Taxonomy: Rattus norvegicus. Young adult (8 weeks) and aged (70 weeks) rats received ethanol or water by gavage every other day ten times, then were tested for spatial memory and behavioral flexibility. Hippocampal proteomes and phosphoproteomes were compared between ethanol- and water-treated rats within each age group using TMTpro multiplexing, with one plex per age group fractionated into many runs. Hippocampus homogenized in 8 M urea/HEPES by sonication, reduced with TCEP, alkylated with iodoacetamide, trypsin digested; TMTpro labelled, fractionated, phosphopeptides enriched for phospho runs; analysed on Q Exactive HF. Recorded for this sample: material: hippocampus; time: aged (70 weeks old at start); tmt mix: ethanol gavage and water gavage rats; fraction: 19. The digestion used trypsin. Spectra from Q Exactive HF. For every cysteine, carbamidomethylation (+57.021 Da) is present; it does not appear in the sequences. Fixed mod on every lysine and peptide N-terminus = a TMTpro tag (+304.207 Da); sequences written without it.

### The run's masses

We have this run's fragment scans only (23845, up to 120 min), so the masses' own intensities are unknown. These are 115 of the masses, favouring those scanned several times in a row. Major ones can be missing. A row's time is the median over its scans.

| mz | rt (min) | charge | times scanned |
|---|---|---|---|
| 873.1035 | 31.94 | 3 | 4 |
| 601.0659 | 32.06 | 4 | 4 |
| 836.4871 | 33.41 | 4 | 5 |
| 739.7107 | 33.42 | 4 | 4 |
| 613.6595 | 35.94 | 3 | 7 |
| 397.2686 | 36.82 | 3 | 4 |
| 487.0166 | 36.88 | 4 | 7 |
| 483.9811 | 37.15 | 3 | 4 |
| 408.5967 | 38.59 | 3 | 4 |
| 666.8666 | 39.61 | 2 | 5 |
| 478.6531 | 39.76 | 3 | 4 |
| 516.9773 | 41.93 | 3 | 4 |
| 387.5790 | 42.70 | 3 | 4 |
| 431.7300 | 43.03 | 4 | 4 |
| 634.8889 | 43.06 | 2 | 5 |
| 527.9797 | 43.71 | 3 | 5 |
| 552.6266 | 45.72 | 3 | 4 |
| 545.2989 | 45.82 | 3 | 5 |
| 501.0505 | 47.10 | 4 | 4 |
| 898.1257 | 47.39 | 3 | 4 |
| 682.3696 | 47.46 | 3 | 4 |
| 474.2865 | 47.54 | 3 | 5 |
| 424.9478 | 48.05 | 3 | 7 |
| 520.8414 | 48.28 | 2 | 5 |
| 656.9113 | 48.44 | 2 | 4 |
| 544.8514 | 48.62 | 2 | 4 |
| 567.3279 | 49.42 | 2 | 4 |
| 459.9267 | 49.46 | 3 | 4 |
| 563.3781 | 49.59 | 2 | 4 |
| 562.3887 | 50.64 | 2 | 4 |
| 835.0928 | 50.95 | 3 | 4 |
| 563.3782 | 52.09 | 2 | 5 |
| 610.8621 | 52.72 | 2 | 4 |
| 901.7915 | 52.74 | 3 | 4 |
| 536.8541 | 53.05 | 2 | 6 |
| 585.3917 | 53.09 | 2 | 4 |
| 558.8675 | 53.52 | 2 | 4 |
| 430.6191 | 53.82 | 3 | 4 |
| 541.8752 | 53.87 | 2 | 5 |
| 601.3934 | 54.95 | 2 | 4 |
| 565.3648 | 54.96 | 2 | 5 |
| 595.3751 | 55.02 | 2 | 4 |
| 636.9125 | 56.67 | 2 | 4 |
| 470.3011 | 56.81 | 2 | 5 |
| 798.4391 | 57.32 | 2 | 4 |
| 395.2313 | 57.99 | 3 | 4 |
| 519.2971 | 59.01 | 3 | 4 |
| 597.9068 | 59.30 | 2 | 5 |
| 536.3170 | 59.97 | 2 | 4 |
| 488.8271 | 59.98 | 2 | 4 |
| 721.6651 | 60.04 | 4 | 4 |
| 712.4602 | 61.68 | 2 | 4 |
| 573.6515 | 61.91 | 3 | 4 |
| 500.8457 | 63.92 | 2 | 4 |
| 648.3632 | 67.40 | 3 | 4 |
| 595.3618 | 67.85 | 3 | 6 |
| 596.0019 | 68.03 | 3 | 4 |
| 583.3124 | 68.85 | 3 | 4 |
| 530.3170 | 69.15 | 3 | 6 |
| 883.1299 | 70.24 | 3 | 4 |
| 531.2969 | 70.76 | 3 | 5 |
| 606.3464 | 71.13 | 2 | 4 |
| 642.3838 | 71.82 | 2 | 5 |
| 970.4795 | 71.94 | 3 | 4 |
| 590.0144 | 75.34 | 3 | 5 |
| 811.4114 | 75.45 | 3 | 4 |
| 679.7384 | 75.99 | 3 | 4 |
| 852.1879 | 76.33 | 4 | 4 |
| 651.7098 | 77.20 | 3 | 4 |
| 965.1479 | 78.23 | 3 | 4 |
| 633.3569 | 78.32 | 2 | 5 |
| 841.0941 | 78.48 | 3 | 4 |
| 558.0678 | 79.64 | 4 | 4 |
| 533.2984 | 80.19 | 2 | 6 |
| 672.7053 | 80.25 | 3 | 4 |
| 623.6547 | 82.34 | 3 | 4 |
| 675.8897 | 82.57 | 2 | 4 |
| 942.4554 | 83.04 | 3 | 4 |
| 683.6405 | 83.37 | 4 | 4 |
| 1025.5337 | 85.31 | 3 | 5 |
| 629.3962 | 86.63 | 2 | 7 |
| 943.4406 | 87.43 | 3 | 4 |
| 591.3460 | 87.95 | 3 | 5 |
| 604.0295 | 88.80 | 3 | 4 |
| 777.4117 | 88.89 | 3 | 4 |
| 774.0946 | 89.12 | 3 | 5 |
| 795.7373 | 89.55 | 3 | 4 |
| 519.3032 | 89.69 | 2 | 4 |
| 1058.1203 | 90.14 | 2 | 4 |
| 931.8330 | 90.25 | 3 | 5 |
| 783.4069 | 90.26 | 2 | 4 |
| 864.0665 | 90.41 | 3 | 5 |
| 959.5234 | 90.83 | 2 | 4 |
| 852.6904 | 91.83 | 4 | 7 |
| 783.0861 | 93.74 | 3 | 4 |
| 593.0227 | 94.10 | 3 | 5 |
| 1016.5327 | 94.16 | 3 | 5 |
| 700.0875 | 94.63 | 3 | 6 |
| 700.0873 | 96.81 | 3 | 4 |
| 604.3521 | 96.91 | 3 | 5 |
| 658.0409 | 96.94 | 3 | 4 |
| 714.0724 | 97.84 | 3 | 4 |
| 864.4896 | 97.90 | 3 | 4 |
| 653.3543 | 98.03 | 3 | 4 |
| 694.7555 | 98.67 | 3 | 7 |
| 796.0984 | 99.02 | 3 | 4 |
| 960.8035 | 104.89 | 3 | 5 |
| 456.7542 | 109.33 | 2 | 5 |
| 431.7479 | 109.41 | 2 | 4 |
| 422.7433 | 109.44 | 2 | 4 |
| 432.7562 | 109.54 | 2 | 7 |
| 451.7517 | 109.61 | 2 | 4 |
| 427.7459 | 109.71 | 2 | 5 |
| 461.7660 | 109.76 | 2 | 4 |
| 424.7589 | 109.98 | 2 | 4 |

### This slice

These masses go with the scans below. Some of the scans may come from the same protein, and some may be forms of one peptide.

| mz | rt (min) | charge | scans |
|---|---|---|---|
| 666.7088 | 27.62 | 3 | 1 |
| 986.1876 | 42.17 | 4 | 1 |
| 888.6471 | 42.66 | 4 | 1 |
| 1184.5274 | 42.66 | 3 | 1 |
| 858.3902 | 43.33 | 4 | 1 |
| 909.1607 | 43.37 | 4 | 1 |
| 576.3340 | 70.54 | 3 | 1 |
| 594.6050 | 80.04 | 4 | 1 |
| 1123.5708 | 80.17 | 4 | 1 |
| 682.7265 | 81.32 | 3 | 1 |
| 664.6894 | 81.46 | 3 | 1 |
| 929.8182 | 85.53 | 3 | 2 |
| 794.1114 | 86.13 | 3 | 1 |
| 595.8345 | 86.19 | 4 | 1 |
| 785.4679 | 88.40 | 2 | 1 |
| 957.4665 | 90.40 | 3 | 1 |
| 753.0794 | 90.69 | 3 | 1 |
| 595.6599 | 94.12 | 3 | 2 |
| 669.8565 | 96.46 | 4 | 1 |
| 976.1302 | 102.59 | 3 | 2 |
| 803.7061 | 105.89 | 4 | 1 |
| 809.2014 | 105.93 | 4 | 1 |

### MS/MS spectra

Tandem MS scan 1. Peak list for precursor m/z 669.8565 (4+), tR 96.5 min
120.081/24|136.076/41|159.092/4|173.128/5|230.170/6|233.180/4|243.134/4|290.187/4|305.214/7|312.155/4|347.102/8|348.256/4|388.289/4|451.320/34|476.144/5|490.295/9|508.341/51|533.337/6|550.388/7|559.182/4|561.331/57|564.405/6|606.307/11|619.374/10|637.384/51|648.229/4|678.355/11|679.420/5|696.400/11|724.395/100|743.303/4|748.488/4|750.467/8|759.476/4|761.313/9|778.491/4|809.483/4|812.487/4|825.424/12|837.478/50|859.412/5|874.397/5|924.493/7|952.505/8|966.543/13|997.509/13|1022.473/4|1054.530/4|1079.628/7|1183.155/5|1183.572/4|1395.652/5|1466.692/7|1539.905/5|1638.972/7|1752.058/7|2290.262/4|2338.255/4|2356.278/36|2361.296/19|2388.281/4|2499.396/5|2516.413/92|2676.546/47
Proposed sequence: GAGAYICGEETALIESIEGK (99%)
Source protein: NADH dehydrogenase [ubiquinone] flavoprotein 1, mitochondrial (Ndufv1, A0A8I6ALF5)
Ion assignments: 451.320 y_1 | 508.341 y_2 | 637.384 y_3 | 750.467 y_4 | 966.543 y_6 | 1079.628 y_7 | 490.295 b_3 | 561.331 b_4 | 724.395 b_5 | 837.478 b_6 | 997.509 b_7 | 1054.530 b_8 | 1183.572 b_9 | 619.374 y_3-18 | 1395.652 b_11-18 | 1466.692 b_12-18 | 533.337 a_4 | 696.400 a_5 | 809.483 a_6 | 243.134 IE internal | 347.102 CGE internal | 476.144 CGEE internal | 136.076 immonium Y | 305.214 tag ion

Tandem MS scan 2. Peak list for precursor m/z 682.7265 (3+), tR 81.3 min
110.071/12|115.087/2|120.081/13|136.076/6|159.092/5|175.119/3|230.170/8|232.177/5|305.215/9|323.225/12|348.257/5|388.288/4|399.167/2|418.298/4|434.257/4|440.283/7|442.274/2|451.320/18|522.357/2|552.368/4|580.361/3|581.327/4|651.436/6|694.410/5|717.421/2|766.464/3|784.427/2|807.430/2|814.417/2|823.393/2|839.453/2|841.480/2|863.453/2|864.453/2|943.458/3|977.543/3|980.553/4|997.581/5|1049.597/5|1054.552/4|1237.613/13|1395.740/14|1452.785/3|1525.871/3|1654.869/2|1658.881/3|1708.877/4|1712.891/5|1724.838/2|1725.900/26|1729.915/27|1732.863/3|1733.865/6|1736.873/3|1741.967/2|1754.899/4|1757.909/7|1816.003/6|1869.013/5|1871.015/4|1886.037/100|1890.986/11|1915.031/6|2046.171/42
Proposed sequence: Q[Deamidated]FLFRPWDVTK (99%)
Source protein: Ubiquitin-like modifier-activating enzyme 1 (Uba1, Q5U300)
Ion assignments: 451.320 y_1 | 552.368 y_2 | 651.436 y_3 | 766.464 y_4 | 1049.597 y_6 | 434.257 b_1 | 581.327 b_2 | 694.410 b_3 | 841.480 b_4 | 997.581 b_5 | 1395.740 b_8 | 980.553 b_5-17 | 2046.171 parent | 120.081 immonium F | 159.092 immonium W | 305.215 tag ion

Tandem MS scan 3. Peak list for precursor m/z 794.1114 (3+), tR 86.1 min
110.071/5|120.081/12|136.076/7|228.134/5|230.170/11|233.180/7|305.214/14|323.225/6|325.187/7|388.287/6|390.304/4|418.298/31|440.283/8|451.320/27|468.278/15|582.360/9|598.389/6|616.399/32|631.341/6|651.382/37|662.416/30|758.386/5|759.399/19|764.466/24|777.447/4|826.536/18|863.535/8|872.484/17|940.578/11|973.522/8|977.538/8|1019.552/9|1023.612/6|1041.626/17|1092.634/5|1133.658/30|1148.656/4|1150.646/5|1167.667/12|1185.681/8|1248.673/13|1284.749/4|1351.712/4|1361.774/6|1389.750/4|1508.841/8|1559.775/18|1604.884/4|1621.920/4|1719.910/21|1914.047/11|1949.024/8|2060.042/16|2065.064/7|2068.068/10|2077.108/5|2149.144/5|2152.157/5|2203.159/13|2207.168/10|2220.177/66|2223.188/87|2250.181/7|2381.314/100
Proposed sequence: YYQLFLDSLRDPNK (99%)
Source protein: KIF-binding protein (Kifbp, Q4G074)
Ion assignments: 451.320 y_1 | 662.416 y_3 | 777.447 y_4 | 1133.658 y_7 | 1361.774 y_9 | 1508.841 y_10 | 1621.920 y_11 | 468.278 b_1 | 631.341 b_2 | 759.399 b_3 | 872.484 b_4 | 1019.552 b_5 | 1604.884 y_11-17 | 440.283 a_1 | 120.081 immonium F | 136.076 immonium Y | 305.214 tag ion

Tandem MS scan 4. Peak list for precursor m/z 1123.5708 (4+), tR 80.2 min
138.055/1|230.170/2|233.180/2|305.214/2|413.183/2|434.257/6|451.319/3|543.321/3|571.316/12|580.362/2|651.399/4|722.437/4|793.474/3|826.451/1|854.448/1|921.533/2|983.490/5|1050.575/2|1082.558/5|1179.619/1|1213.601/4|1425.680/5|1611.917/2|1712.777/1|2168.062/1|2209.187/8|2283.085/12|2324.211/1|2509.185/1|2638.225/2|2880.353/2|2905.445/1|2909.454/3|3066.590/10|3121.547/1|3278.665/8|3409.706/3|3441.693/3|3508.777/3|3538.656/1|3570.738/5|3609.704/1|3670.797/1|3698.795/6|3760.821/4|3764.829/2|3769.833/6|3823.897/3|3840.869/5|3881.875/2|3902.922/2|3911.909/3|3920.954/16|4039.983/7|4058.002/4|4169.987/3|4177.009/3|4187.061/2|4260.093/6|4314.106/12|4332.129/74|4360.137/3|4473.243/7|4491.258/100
Proposed sequence: EHPWEVMPDLYFYRDPEEIEKEEQAAAEK (99%)
Source protein: Small ribosomal subunit protein uS2 (Rpsa, P38983)
Ion assignments: 451.319 y_1 | 580.362 y_2 | 651.399 y_3 | 722.437 y_4 | 793.474 y_5 | 921.533 y_6 | 1050.575 y_7 | 1179.619 y_8 | 1611.917 y_9 | 2209.187 y_14 | 2324.211 y_15 | 3066.590 y_20 | 3278.665 y_22 | 3409.706 y_23 | 3508.777 y_24 | 3823.897 y_26 | 3920.954 y_27 | 4058.002 y_28 | 434.257 b_1 | 571.316 b_2 | 854.448 b_4 | 983.490 b_5 | 1082.558 b_6 | 1213.601 b_7 | 1425.680 b_9 | 2168.062 b_14 | 2283.085 b_15 | 2509.185 b_17 | 2638.225 b_18 | 2880.353 b_20 | 3441.693 b_22 | 3570.738 b_23 | 3698.795 b_24 | 3769.833 b_25 | 3840.869 b_26 | 3911.909 b_27 | 3902.922 y_27-18 | 4039.983 y_28-18 | 543.321 a_2 | 826.451 a_4 | 3670.797 a_24 | 4491.258 parent | 413.183 PWE internal | 305.214 tag ion

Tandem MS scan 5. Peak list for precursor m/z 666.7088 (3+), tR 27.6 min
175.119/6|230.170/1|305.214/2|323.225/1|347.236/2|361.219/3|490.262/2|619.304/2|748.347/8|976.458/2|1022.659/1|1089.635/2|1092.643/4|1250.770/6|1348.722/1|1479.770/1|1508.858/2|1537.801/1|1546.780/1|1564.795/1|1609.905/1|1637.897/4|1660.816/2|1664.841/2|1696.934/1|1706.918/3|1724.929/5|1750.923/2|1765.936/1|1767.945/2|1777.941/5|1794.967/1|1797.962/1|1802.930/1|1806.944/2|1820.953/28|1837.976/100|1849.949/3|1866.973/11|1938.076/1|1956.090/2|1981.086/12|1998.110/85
Proposed sequence: RKELDEEESVR (90%)
Source protein: KIF-binding protein (Kifbp, Q4G074)
Ion assignments: 175.119 y_1 | 361.219 y_3 | 490.262 y_4 | 619.304 y_5 | 748.347 y_6 | 976.458 y_8 | 1537.801 y_10 | 1022.659 b_3 | 1250.770 b_5 | 1508.858 b_7 | 1637.897 b_8 | 1724.929 b_9 | 1706.918 b_9-18 | 1609.905 a_8 | 1696.934 a_9 | 1998.110 parent | 305.214 tag ion

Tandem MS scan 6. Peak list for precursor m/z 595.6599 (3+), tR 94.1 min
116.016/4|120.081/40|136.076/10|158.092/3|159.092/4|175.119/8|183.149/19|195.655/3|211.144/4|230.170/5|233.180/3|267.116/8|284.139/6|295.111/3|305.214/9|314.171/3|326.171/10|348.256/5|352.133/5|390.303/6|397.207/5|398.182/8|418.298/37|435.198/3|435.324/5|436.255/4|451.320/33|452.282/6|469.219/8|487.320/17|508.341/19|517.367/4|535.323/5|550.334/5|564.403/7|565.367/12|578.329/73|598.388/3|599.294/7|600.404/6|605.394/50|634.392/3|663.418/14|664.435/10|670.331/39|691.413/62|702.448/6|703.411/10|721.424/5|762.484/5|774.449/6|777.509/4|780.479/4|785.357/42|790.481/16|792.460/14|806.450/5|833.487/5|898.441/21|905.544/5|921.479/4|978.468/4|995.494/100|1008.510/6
Proposed sequence: ICLVPLDAFNYR (99%)
Source protein: Leucine-rich repeat transmembrane protein FLRT2 (Flrt2, D3ZTV3)
Ion assignments: 175.119 y_1 | 599.294 y_4 | 670.331 y_5 | 785.357 y_6 | 898.441 y_7 | 995.494 y_8 | 418.298 b_1 | 578.329 b_2 | 691.413 b_3 | 790.481 b_4 | 158.092 y_1-17 | 435.198 y_3-17 | 978.468 y_8-17 | 390.303 a_1 | 550.334 a_2 | 663.418 a_3 | 762.484 a_4 | 183.149 PL-28 internal | 211.144 PL internal | 326.171 PLD internal | 397.207 PLDA internal | 120.081 immonium F | 136.076 immonium Y | 305.214 tag ion

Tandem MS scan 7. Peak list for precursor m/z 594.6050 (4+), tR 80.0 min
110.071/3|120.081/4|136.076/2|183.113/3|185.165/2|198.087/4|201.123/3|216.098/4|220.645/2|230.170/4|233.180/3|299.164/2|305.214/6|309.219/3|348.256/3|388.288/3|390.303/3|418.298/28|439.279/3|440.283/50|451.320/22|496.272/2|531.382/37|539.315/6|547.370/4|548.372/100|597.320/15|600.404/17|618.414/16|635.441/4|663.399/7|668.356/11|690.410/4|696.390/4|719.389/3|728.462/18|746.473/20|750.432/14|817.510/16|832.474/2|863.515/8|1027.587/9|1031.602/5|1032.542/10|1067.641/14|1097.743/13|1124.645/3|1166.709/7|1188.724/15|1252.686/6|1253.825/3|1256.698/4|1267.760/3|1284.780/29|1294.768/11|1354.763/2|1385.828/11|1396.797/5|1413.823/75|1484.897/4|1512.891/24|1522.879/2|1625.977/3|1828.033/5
Proposed sequence: LEELKATLPSPDK plus a sodium ion in place of a proton (+21.982 Da), site not determined (30%)
Source protein: Ubiquitin-like modifier-activating enzyme 1 (Uba1, Q5U300), if the peptide is right
Ion assignments: 451.320 y_1 | 663.399 y_3 | 750.432 y_4 | 418.298 b_1 | 1625.977 b_9 | 390.303 a_1 | 305.214 tag ion

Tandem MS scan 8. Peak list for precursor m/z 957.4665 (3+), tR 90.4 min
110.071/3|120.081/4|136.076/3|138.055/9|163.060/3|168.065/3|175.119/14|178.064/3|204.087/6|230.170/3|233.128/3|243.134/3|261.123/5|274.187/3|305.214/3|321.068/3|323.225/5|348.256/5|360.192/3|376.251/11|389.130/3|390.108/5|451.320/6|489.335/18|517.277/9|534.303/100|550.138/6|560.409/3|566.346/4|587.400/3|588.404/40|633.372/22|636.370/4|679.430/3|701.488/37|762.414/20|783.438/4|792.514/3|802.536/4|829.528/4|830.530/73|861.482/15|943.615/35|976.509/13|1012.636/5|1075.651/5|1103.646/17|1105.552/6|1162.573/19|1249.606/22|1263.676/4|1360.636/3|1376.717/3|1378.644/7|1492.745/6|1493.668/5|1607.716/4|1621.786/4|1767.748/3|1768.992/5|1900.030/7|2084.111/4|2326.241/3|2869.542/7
Proposed sequence: ALVLELCCNDESGEDVEVPYVR (99%)
Source protein: Ubiquitin-like modifier-activating enzyme 1 (Uba1, Q5U300)
Ion assignments: 175.119 y_1 | 274.187 y_2 | 534.303 y_4 | 633.372 y_5 | 762.414 y_6 | 861.482 y_7 | 976.509 y_8 | 1105.552 y_9 | 1162.573 y_10 | 1249.606 y_11 | 1378.644 y_12 | 1493.668 y_13 | 1607.716 y_14 | 1767.748 y_15 | 376.251 b_1 | 489.335 b_2 | 588.404 b_3 | 701.488 b_4 | 830.530 b_5 | 943.615 b_6 | 1103.646 b_7 | 1263.676 b_8 | 1492.745 b_10 | 1621.786 b_11 | 517.277 y_4-17 | 1360.636 y_12-18 | 348.256 a_1 | 560.409 a_3 | 802.536 a_5 | 1075.651 a_7 | 233.128 PY-28 internal | 243.134 LE internal | 261.123 PY internal | 321.068 CC internal | 360.192 VPY internal | 389.130 DESG internal | 390.108 CND internal | 550.138 CCND internal | 136.076 immonium Y | 305.214 tag ion

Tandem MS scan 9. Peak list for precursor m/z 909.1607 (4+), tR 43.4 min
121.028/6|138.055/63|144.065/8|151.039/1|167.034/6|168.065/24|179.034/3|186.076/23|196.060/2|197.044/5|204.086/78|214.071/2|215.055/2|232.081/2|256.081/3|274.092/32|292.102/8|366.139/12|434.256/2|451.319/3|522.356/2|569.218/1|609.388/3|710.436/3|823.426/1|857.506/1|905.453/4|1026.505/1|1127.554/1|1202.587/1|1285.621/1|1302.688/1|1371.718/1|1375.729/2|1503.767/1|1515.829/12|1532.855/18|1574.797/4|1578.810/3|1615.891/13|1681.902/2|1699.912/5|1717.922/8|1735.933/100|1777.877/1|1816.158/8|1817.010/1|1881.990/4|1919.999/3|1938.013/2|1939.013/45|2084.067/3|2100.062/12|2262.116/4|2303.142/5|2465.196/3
Proposed sequence: EQN[Glycan:HexNAc5Hex4Fuc1NeuAc1]FTSAK (90%)
Source protein: Isoform 2 of Leukocyte surface antigen CD47 (Cd47, P97829-2) (or a close relative)
Ion assignments: 451.319 y_1 | 522.356 y_2 | 609.388 y_3 | 710.436 y_4 | 857.506 y_5 | 434.256 b_1 | 823.426 b_4 | 138.055 oxonium HexNAc fragment | 144.065 oxonium HexNAc fragment | 168.065 oxonium HexNAc-2H2O | 186.076 oxonium HexNAc-H2O | 204.086 oxonium HexNAc | 274.092 oxonium NeuAc-H2O | 292.102 oxonium NeuAc | 366.139 oxonium HexHexNAc | 1532.855 Y0 | 1735.933 Y1 | 1881.990 Y1+Fuc | 1939.013 Y2

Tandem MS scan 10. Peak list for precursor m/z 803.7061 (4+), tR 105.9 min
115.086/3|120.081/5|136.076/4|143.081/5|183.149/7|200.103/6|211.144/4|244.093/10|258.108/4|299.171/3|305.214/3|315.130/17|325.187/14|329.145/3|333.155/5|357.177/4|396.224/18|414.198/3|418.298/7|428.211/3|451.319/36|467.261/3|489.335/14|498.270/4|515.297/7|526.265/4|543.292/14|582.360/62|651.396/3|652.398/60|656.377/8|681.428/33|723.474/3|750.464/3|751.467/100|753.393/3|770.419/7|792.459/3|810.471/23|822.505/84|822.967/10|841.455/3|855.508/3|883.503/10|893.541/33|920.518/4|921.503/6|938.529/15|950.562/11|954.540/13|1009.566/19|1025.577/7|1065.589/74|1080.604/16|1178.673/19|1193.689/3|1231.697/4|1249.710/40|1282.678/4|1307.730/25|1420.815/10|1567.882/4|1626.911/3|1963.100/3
Proposed sequence: LAYVAAGDLAPINAFIGGLAAQEVMK (99%)
Source protein: Ubiquitin-like modifier-activating enzyme 1 (Uba1, Q5U300)
Ion assignments: 451.319 y_1 | 582.360 y_2 | 681.428 y_3 | 810.471 y_4 | 938.529 y_5 | 1009.566 y_6 | 1080.604 y_7 | 1193.689 y_8 | 1307.730 y_10 | 1420.815 y_11 | 1567.882 y_12 | 1963.100 y_16 | 418.298 b_1 | 489.335 b_2 | 652.398 b_3 | 751.467 b_4 | 822.505 b_5 | 893.541 b_6 | 950.562 b_7 | 1065.589 b_8 | 1178.673 b_9 | 1249.710 b_10 | 792.459 y_4-18 | 920.518 y_5-18 | 921.503 y_5-17 | 1231.697 b_10-18 | 1626.911 b_14-18 | 723.474 a_4 | 115.086 AA-28 internal | 143.081 AA internal | 183.149 PI-28 internal | 200.103 AQ internal | 211.144 PI internal | 244.093 AGD internal | 258.108 QE internal | 299.171 INA internal | 315.130 AAGD internal | 325.187 PIN internal | 329.145 AQE internal | 333.155 NAF internal | 357.177 QEV internal | 396.224 APIN internal | 428.211 AQEV internal | 543.292 PINAF internal | 656.377 PINAFI internal | 120.081 immonium F | 136.076 immonium Y | 305.214 tag ion

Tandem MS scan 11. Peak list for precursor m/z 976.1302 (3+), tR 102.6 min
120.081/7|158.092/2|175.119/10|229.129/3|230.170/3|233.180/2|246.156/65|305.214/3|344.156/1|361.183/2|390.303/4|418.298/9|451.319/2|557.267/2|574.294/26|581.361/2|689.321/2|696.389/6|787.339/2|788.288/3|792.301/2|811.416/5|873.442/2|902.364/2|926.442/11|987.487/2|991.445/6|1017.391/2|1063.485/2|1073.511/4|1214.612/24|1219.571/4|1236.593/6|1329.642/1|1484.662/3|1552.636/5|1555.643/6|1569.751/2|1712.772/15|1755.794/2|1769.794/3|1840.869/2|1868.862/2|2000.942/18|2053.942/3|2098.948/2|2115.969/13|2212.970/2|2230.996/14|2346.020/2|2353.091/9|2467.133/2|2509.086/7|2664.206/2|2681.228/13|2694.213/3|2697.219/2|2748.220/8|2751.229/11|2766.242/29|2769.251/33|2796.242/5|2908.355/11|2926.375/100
Proposed sequence: no peptide assigned

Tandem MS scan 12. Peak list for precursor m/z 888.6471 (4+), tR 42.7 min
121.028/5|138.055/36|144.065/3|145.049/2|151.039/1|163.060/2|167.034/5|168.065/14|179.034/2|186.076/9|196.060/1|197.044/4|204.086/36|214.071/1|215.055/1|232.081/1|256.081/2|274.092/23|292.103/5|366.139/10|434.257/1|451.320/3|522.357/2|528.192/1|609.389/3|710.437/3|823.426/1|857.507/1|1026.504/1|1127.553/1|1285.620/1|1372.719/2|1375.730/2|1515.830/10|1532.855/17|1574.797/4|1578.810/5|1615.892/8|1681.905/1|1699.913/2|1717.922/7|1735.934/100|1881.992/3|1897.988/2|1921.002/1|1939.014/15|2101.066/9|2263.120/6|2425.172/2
Proposed sequence: EQN[Glycan:HexNAc3Hex6Fuc1NeuAc1]FTSAK (90%)
Source protein: Isoform 2 of Leukocyte surface antigen CD47 (Cd47, P97829-2) (or a close relative)
Ion assignments: 451.320 y_1 | 522.357 y_2 | 609.389 y_3 | 710.437 y_4 | 857.507 y_5 | 434.257 b_1 | 823.426 b_4 | 138.055 oxonium HexNAc fragment | 144.065 oxonium HexNAc fragment | 168.065 oxonium HexNAc-2H2O | 186.076 oxonium HexNAc-H2O | 204.086 oxonium HexNAc | 274.092 oxonium NeuAc-H2O | 292.103 oxonium NeuAc | 366.139 oxonium HexHexNAc | 528.192 oxonium Hex2HexNAc | 1532.855 Y0 | 1735.934 Y1 | 1881.992 Y1+Fuc | 1939.014 Y2 | 2101.066 Y3 | 2263.120 Y4 | 2425.172 Y5

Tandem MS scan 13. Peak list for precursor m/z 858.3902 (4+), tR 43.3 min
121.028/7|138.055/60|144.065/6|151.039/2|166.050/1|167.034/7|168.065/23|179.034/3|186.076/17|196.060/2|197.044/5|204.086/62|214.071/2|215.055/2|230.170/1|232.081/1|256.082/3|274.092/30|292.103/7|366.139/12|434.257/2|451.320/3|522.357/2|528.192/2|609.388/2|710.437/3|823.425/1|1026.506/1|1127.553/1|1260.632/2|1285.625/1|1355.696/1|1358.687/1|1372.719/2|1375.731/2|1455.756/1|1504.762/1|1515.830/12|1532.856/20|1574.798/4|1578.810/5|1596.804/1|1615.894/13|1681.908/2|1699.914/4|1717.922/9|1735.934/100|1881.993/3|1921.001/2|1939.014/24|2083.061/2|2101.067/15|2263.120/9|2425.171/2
Proposed sequence: EQN[Glycan:HexNAc4Hex4Fuc1NeuAc1]FTSAK (90%)
Source protein: Isoform 2 of Leukocyte surface antigen CD47 (Cd47, P97829-2) (or a close relative)
Ion assignments: 451.320 y_1 | 522.357 y_2 | 609.388 y_3 | 710.437 y_4 | 434.257 b_1 | 823.425 b_4 | 138.055 oxonium HexNAc fragment | 144.065 oxonium HexNAc fragment | 168.065 oxonium HexNAc-2H2O | 186.076 oxonium HexNAc-H2O | 204.086 oxonium HexNAc | 274.092 oxonium NeuAc-H2O | 292.103 oxonium NeuAc | 366.139 oxonium HexHexNAc | 528.192 oxonium Hex2HexNAc | 1532.856 Y0 | 1735.934 Y1 | 1881.993 Y1+Fuc | 1939.014 Y2 | 2101.067 Y3 | 2263.120 Y4 | 2425.171 Y5

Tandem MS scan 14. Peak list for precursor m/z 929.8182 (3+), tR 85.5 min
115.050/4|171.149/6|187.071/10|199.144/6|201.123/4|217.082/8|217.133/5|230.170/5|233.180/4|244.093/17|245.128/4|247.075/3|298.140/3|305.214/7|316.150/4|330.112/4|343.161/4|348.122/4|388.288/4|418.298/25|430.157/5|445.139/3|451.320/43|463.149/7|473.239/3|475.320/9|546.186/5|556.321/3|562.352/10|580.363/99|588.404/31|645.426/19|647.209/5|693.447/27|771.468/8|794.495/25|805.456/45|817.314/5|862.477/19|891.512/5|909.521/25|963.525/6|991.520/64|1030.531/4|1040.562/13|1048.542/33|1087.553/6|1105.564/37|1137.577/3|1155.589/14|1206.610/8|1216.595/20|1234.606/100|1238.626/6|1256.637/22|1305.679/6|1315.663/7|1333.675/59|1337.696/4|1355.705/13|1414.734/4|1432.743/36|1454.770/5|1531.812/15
Proposed sequence: IGLGCGEGGEVVVTDMDTIEK (99%)
Source protein: Ubiquitin-like modifier-activating enzyme 1 (Uba1, Q5U300)
Ion assignments: 451.320 y_1 | 580.363 y_2 | 693.447 y_3 | 794.495 y_4 | 909.521 y_5 | 1040.562 y_6 | 1155.589 y_7 | 1256.637 y_8 | 1355.705 y_9 | 1454.770 y_10 | 418.298 b_1 | 475.320 b_2 | 588.404 b_3 | 645.426 b_4 | 805.456 b_5 | 862.477 b_6 | 991.520 b_7 | 1048.542 b_8 | 1105.564 b_9 | 1234.606 b_10 | 1333.675 b_11 | 1432.743 b_12 | 1531.812 b_13 | 562.352 y_2-18 | 891.512 y_5-18 | 1137.577 y_7-18 | 1238.626 y_8-18 | 1337.696 y_9-18 | 1030.531 b_8-18 | 1087.553 b_9-18 | 1216.595 b_10-18 | 1315.663 b_11-18 | 1414.734 b_12-18 | 963.525 a_7 | 1206.610 a_10 | 1305.679 a_11 | 115.050 GG internal | 171.149 VV-28 internal | 187.071 GE internal | 199.144 VV internal | 201.123 VT internal | 217.082 TD internal | 244.093 GEG internal | 247.075 DM internal | 298.140 VTD-18 internal | 316.150 VTD internal | 330.112 TDM-18 internal | 343.161 GGEV internal | 348.122 TDM internal | 463.149 TDMD internal | 305.214 tag ion

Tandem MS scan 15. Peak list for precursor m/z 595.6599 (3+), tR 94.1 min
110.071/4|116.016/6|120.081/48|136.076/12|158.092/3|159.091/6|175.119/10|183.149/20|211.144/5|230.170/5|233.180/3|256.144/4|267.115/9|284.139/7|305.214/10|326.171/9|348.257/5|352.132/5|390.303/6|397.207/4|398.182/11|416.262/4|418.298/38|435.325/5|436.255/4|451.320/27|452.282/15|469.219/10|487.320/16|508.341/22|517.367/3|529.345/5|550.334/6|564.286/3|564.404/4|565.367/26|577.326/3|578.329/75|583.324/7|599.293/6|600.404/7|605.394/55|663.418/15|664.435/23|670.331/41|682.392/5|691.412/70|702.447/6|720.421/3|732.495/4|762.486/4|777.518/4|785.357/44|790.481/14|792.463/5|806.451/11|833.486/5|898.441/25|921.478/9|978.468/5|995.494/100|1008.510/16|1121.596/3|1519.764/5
Same precursor as scan 6 and at about the same time. The peaks in common include that scan's b_3, b_4, y_1, y_4, y_5, y_6, y_7 and y_8.
Proposed sequence: ICLVPLDAFNYR (99%)
Source protein: Leucine-rich repeat transmembrane protein FLRT2 (Flrt2, D3ZTV3)
Ion assignments: 175.119 y_1 | 599.293 y_4 | 670.331 y_5 | 785.357 y_6 | 898.441 y_7 | 995.494 y_8 | 418.298 b_1 | 578.329 b_2 | 691.412 b_3 | 790.481 b_4 | 158.092 y_1-17 | 978.468 y_8-17 | 390.303 a_1 | 550.334 a_2 | 663.418 a_3 | 762.486 a_4 | 183.149 PL-28 internal | 211.144 PL internal | 326.171 PLD internal | 397.207 PLDA internal | 120.081 immonium F | 136.076 immonium Y | 305.214 tag ion

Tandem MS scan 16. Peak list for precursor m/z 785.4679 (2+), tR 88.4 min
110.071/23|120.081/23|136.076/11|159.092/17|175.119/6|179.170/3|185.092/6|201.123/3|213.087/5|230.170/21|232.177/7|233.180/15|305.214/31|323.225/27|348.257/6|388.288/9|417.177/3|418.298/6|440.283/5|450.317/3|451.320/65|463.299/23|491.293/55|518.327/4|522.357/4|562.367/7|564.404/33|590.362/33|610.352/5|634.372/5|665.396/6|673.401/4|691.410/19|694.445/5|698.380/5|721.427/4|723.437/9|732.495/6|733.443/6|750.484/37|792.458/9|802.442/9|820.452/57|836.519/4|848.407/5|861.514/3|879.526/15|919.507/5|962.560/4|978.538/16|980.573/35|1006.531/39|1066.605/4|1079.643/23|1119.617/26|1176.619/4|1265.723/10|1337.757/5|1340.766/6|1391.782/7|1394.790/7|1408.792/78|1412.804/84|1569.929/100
Proposed sequence: WVTEWLK (99%)
Source protein: Leucine-rich repeat transmembrane protein FLRT2 (Flrt2, D3ZTV3)
Ion assignments: 451.320 y_1 | 564.404 y_2 | 750.484 y_3 | 879.526 y_4 | 980.573 y_5 | 1079.643 y_6 | 491.293 b_1 | 590.362 b_2 | 691.410 b_3 | 820.452 b_4 | 1006.531 b_5 | 1119.617 b_6 | 861.514 y_4-18 | 962.560 y_5-18 | 673.401 b_3-18 | 802.442 b_4-18 | 463.299 a_1 | 562.367 a_2 | 792.458 a_4 | 978.538 a_5 | 1569.929 parent | 201.123 VT internal | 417.177 TEW internal | 159.092 immonium W | 305.214 tag ion

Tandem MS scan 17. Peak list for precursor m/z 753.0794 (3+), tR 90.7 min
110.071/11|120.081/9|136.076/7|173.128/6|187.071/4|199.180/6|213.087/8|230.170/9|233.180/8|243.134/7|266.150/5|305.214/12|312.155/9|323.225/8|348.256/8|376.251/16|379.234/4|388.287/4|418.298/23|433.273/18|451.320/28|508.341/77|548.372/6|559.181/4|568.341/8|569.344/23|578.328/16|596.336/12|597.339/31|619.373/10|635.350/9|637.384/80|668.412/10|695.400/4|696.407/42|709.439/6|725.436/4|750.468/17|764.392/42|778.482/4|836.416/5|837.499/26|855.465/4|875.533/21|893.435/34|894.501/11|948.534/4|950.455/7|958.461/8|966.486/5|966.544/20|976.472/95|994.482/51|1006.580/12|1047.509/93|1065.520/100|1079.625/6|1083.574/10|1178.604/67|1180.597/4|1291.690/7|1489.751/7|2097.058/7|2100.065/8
Compared with scan 1, the neutral mass is about 419.18 Da lighter. Recurring here: that scan's y_1, y_2, y_3, y_4, y_6 and y_7. Moved by the same mass: that scan's b_6 to 418.298 (b_1 here), b_7 to 578.328 (b_2 here), b_8 to 635.350 (b_3 here), b_9 to 764.392 (b_4 here).
Proposed sequence: ICGEETALIESIEGK (99%)
Source protein: NADH dehydrogenase [ubiquinone] flavoprotein 1, mitochondrial (Ndufv1, A0A8I6ALF5)
Ion assignments: 451.320 y_1 | 508.341 y_2 | 637.384 y_3 | 750.468 y_4 | 837.499 y_5 | 966.544 y_6 | 1079.625 y_7 | 418.298 b_1 | 578.328 b_2 | 635.350 b_3 | 764.392 b_4 | 893.435 b_5 | 994.482 b_6 | 1065.520 b_7 | 1178.604 b_8 | 1291.690 b_9 | 619.373 y_3-18 | 948.534 y_6-18 | 976.472 b_6-18 | 1047.509 b_7-18 | 1489.751 b_11-18 | 966.486 a_6 | 187.071 GE internal | 243.134 IE internal | 305.214 tag ion

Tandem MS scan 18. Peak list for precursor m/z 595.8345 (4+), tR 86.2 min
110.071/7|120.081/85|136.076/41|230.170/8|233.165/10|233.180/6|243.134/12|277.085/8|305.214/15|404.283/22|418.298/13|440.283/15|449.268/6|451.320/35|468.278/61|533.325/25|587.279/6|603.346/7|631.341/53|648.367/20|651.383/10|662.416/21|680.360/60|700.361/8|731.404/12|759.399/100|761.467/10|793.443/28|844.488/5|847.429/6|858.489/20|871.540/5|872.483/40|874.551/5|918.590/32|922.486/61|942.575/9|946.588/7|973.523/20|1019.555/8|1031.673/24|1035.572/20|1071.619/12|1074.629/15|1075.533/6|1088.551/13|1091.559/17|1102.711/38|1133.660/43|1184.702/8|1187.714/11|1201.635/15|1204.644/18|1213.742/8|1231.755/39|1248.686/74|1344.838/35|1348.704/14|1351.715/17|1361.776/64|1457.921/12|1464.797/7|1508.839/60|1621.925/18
Same neutral mass as scan 3, at another charge and at about the same time. Shared peaks include that scan's b_4, b_5, y_1, y_3, y_7, y_9, y_10 and y_11.
Proposed sequence: YYQLFLDSLRDPNK (99%)
Source protein: KIF-binding protein (Kifbp, Q4G074)
Ion assignments: 451.320 y_1 | 662.416 y_3 | 1133.660 y_7 | 1248.686 y_8 | 1361.776 y_9 | 1508.839 y_10 | 1621.925 y_11 | 468.278 b_1 | 631.341 b_2 | 759.399 b_3 | 872.483 b_4 | 1019.555 b_5 | 793.443 b_10-18^2 | 440.283 a_1 | 603.346 a_2 | 731.404 a_3 | 844.488 a_4 | 120.081 immonium F | 136.076 immonium Y | 305.214 tag ion

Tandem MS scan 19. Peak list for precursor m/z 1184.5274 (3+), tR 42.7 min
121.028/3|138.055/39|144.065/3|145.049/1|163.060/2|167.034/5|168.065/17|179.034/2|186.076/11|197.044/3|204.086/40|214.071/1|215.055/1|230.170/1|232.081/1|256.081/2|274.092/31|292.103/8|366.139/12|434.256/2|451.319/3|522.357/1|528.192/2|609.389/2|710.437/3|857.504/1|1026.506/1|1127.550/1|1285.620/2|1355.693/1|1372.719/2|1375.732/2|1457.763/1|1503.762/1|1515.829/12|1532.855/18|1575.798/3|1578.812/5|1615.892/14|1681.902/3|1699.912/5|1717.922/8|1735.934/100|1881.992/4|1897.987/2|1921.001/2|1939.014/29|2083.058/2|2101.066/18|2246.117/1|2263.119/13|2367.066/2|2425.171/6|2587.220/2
Proposed sequence: EQN[Glycan:HexNAc3Hex6Fuc1NeuAc1]FTSAK (90%)
Source protein: Isoform 2 of Leukocyte surface antigen CD47 (Cd47, P97829-2) (or a close relative)
Ion assignments: 451.319 y_1 | 522.357 y_2 | 609.389 y_3 | 710.437 y_4 | 857.504 y_5 | 434.256 b_1 | 138.055 oxonium HexNAc fragment | 144.065 oxonium HexNAc fragment | 168.065 oxonium HexNAc-2H2O | 186.076 oxonium HexNAc-H2O | 204.086 oxonium HexNAc | 274.092 oxonium NeuAc-H2O | 292.103 oxonium NeuAc | 366.139 oxonium HexHexNAc | 528.192 oxonium Hex2HexNAc | 1532.855 Y0 | 1735.934 Y1 | 1881.992 Y1+Fuc | 1939.014 Y2 | 2101.066 Y3 | 2263.119 Y4 | 2425.171 Y5

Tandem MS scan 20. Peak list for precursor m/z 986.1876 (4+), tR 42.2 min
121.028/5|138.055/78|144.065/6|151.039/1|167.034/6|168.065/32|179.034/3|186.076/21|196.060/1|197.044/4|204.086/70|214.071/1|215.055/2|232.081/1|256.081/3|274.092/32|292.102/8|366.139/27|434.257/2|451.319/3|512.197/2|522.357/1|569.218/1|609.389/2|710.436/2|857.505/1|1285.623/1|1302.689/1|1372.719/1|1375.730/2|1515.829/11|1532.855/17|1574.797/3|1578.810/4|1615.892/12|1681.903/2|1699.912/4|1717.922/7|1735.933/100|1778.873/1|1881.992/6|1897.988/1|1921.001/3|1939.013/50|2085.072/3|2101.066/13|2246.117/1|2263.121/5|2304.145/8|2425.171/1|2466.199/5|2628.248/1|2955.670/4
Proposed sequence: EQNFTSAK plus an N-glycan near 2409 Da; its composition is open (90%)
Source protein: Isoform 2 of Leukocyte surface antigen CD47 (Cd47, P97829-2) (or a close relative)
Ion assignments: 451.319 y_1 | 522.357 y_2 | 609.389 y_3 | 710.436 y_4 | 857.505 y_5 | 434.257 b_1 | 138.055 oxonium HexNAc fragment | 144.065 oxonium HexNAc fragment | 168.065 oxonium HexNAc-2H2O | 186.076 oxonium HexNAc-H2O | 204.086 oxonium HexNAc | 274.092 oxonium NeuAc-H2O | 292.102 oxonium NeuAc | 366.139 oxonium HexHexNAc | 512.197 oxonium HexHexNAcFuc | 1532.855 Y0 | 1735.933 Y1 | 1881.992 Y1+Fuc | 1939.013 Y2 | 2085.072 Y2+Fuc | 2101.066 Y3 | 2263.121 Y4 | 2425.171 Y5

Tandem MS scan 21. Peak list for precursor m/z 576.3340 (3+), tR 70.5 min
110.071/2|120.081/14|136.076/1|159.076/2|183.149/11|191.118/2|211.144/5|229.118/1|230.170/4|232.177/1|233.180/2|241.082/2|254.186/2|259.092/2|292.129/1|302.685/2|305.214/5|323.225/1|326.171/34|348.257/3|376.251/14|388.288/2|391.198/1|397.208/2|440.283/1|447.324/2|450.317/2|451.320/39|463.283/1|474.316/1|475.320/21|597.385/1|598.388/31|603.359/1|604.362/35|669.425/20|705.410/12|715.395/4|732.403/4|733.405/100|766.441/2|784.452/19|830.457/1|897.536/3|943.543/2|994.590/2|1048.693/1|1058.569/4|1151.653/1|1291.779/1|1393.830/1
Proposed sequence: AVEEPLN[Deamidated]AFK (99%)
Source protein: Isoform 2 of Leukocyte surface antigen CD47 (Cd47, P97829-2) (or a close relative)
Ion assignments: 451.320 y_1 | 598.388 y_2 | 669.425 y_3 | 784.452 y_4 | 897.536 y_5 | 994.590 y_6 | 376.251 b_1 | 475.320 b_2 | 604.362 b_3 | 733.405 b_4 | 830.457 b_5 | 943.543 b_6 | 1058.569 b_7 | 766.441 y_4-18 | 715.395 b_4-18 | 348.257 a_1 | 447.324 a_2 | 705.410 a_4 | 183.149 PL-28 internal | 211.144 PL internal | 229.118 VE internal | 241.082 EE-18 internal | 259.092 EE internal | 326.171 PLN[Deamidated] internal | 397.208 PLN[Deamidated]A internal | 120.081 immonium F | 305.214 tag ion

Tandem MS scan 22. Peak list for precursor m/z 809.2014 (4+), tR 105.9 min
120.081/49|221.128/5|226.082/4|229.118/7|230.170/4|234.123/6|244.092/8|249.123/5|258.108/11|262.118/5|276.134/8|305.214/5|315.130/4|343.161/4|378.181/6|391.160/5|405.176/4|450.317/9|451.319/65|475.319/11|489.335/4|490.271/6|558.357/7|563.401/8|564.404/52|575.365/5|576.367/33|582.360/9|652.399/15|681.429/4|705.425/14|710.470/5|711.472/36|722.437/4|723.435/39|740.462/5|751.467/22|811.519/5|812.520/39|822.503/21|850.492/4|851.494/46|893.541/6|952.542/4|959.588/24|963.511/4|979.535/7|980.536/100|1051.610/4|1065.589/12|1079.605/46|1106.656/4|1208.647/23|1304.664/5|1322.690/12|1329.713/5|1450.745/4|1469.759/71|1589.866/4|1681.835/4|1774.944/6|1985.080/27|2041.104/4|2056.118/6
Against scan 10, this peptide measures about 21.98 Da heavier. The peaks in common include that scan's b_3, b_4, b_5, b_6, b_8, y_1, y_2 and y_3. Moved by the same mass: scan 10's y_10 to 1329.713, y_12 to 1589.866, y_16 to 1985.080.
Proposed sequence: LAYVAAGDLAPINAFIGGLAAQEVMK plus a sodium ion in place of a proton (+21.982 Da), site not determined (90%)
Source protein: Ubiquitin-like modifier-activating enzyme 1 (Uba1, Q5U300)
Ion assignments: 451.319 y_1 | 582.360 y_2 | 681.429 y_3 | 1329.713 y_10 | 1589.866 y_12 | 1774.944 y_14 | 1985.080 y_16 | 2056.118 y_17 | 489.335 b_2 | 652.399 b_3 | 751.467 b_4 | 822.503 b_5 | 893.541 b_6 | 1065.589 b_8 | 244.092 AGD internal | 315.130 AAGD internal | 120.081 immonium F | 305.214 tag ion

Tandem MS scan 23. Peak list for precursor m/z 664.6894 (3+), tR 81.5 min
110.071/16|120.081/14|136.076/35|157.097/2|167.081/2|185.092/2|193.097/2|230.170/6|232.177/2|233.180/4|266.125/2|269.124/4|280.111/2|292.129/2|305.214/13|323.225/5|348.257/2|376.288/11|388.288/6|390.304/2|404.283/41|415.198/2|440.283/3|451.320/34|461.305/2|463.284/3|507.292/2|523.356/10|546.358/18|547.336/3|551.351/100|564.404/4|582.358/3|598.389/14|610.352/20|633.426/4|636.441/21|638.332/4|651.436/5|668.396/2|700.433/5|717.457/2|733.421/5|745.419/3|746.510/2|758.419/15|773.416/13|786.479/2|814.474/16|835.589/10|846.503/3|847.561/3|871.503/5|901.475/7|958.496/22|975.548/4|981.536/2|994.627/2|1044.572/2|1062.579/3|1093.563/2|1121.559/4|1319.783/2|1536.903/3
Proposed sequence: GTFYQGYLCFK (99%)
Source protein: Vav guanine nucleotide exchange factor 3 (Vav3, F1LWB1)
Ion assignments: 451.320 y_1 | 598.389 y_2 | 758.419 y_3 | 871.503 y_4 | 463.284 b_2 | 610.352 b_3 | 773.416 b_4 | 901.475 b_5 | 958.496 b_6 | 1121.559 b_7 | 582.358 a_3 | 745.419 a_4 | 1093.563 a_7 | 120.081 immonium F | 136.076 immonium Y | 305.214 tag ion

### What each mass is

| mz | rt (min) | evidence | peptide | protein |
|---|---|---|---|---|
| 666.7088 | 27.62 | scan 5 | RKELDEEESVR | Kifbp |
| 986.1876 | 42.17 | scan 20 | EQNFTSAK, glycosylated (about 2409 Da of glycan, composition uncertain) | Cd47 (or a close relative) |
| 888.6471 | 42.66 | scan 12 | EQN[Glycan:HexNAc3Hex6Fuc1NeuAc1]FTSAK | Cd47 (or a close relative) |
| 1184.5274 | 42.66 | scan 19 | EQN[Glycan:HexNAc3Hex6Fuc1NeuAc1]FTSAK | Cd47 (or a close relative) |
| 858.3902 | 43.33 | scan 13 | EQN[Glycan:HexNAc4Hex4Fuc1NeuAc1]FTSAK | Cd47 (or a close relative) |
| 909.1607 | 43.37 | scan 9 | EQN[Glycan:HexNAc5Hex4Fuc1NeuAc1]FTSAK | Cd47 (or a close relative) |
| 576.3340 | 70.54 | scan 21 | AVEEPLN[Deamidated]AFK | Cd47 (or a close relative) |
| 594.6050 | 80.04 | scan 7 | LEELKATLPSPDK with a sodium ion in place of a proton (+21.982 Da); the site is not settled (only a guess) | Uba1, if the peptide is right |
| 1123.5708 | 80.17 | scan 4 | EHPWEVMPDLYFYRDPEEIEKEEQAAAEK | Rpsa |
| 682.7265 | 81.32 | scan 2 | Q[Deamidated]FLFRPWDVTK | Uba1 |
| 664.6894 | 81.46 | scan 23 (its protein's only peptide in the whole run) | GTFYQGYLCFK | Vav3 (rests on one peptide) |
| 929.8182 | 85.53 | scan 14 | IGLGCGEGGEVVVTDMDTIEK | Uba1 |
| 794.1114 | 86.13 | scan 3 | YYQLFLDSLRDPNK | Kifbp |
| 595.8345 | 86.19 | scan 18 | YYQLFLDSLRDPNK | Kifbp |
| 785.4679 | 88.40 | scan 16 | WVTEWLK | Flrt2 |
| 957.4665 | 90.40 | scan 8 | ALVLELCCNDESGEDVEVPYVR | Uba1 |
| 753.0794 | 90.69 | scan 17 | ICGEETALIESIEGK | Ndufv1 |
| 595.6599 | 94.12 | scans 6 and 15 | ICLVPLDAFNYR | Flrt2 |
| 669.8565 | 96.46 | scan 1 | GAGAYICGEETALIESIEGK | Ndufv1 |
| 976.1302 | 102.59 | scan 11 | not assigned | - |
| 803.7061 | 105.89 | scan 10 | LAYVAAGDLAPINAFIGGLAAQEVMK | Uba1 |
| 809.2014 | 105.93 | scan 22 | LAYVAAGDLAPINAFIGGLAAQEVMK plus a sodium ion in place of a proton (+21.982 Da), site not determined | Uba1 |

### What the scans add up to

- Scans 1 and 17: 2 peptides of NADH dehydrogenase [ubiquinone] flavoprotein 1, mitochondrial (Ndufv1, A0A8I6ALF5). These scans cover residues 200-219 of its 464 residues.
- Scans 2, 8, 10, 14 and 22: 4 peptides of Ubiquitin-like modifier-activating enzyme 1 (Uba1, Q5U300). These scans cover residues 386-411, 490-510, 516-526 and 1033-1054 of its 1058 residues. Scan 7 may belong here too.
- Scans 3, 5 and 18: 2 peptides of KIF-binding protein (Kifbp, Q4G074). These scans cover residues 345-355 and 512-525 of its 617 residues.
- Scans 6, 15 and 16: 2 peptides of Leucine-rich repeat transmembrane protein FLRT2 (Flrt2, D3ZTV3). These scans cover residues 320-326 and 491-502 of its 660 residues.
- Scans 9, 12, 13, 19, 20 and 21: 2 peptides of Isoform 2 of Leukocyte surface antigen CD47 (Cd47, P97829-2). These scans cover residues 75-82 and 300-309 of its 318 residues. Each could also come from a close relative.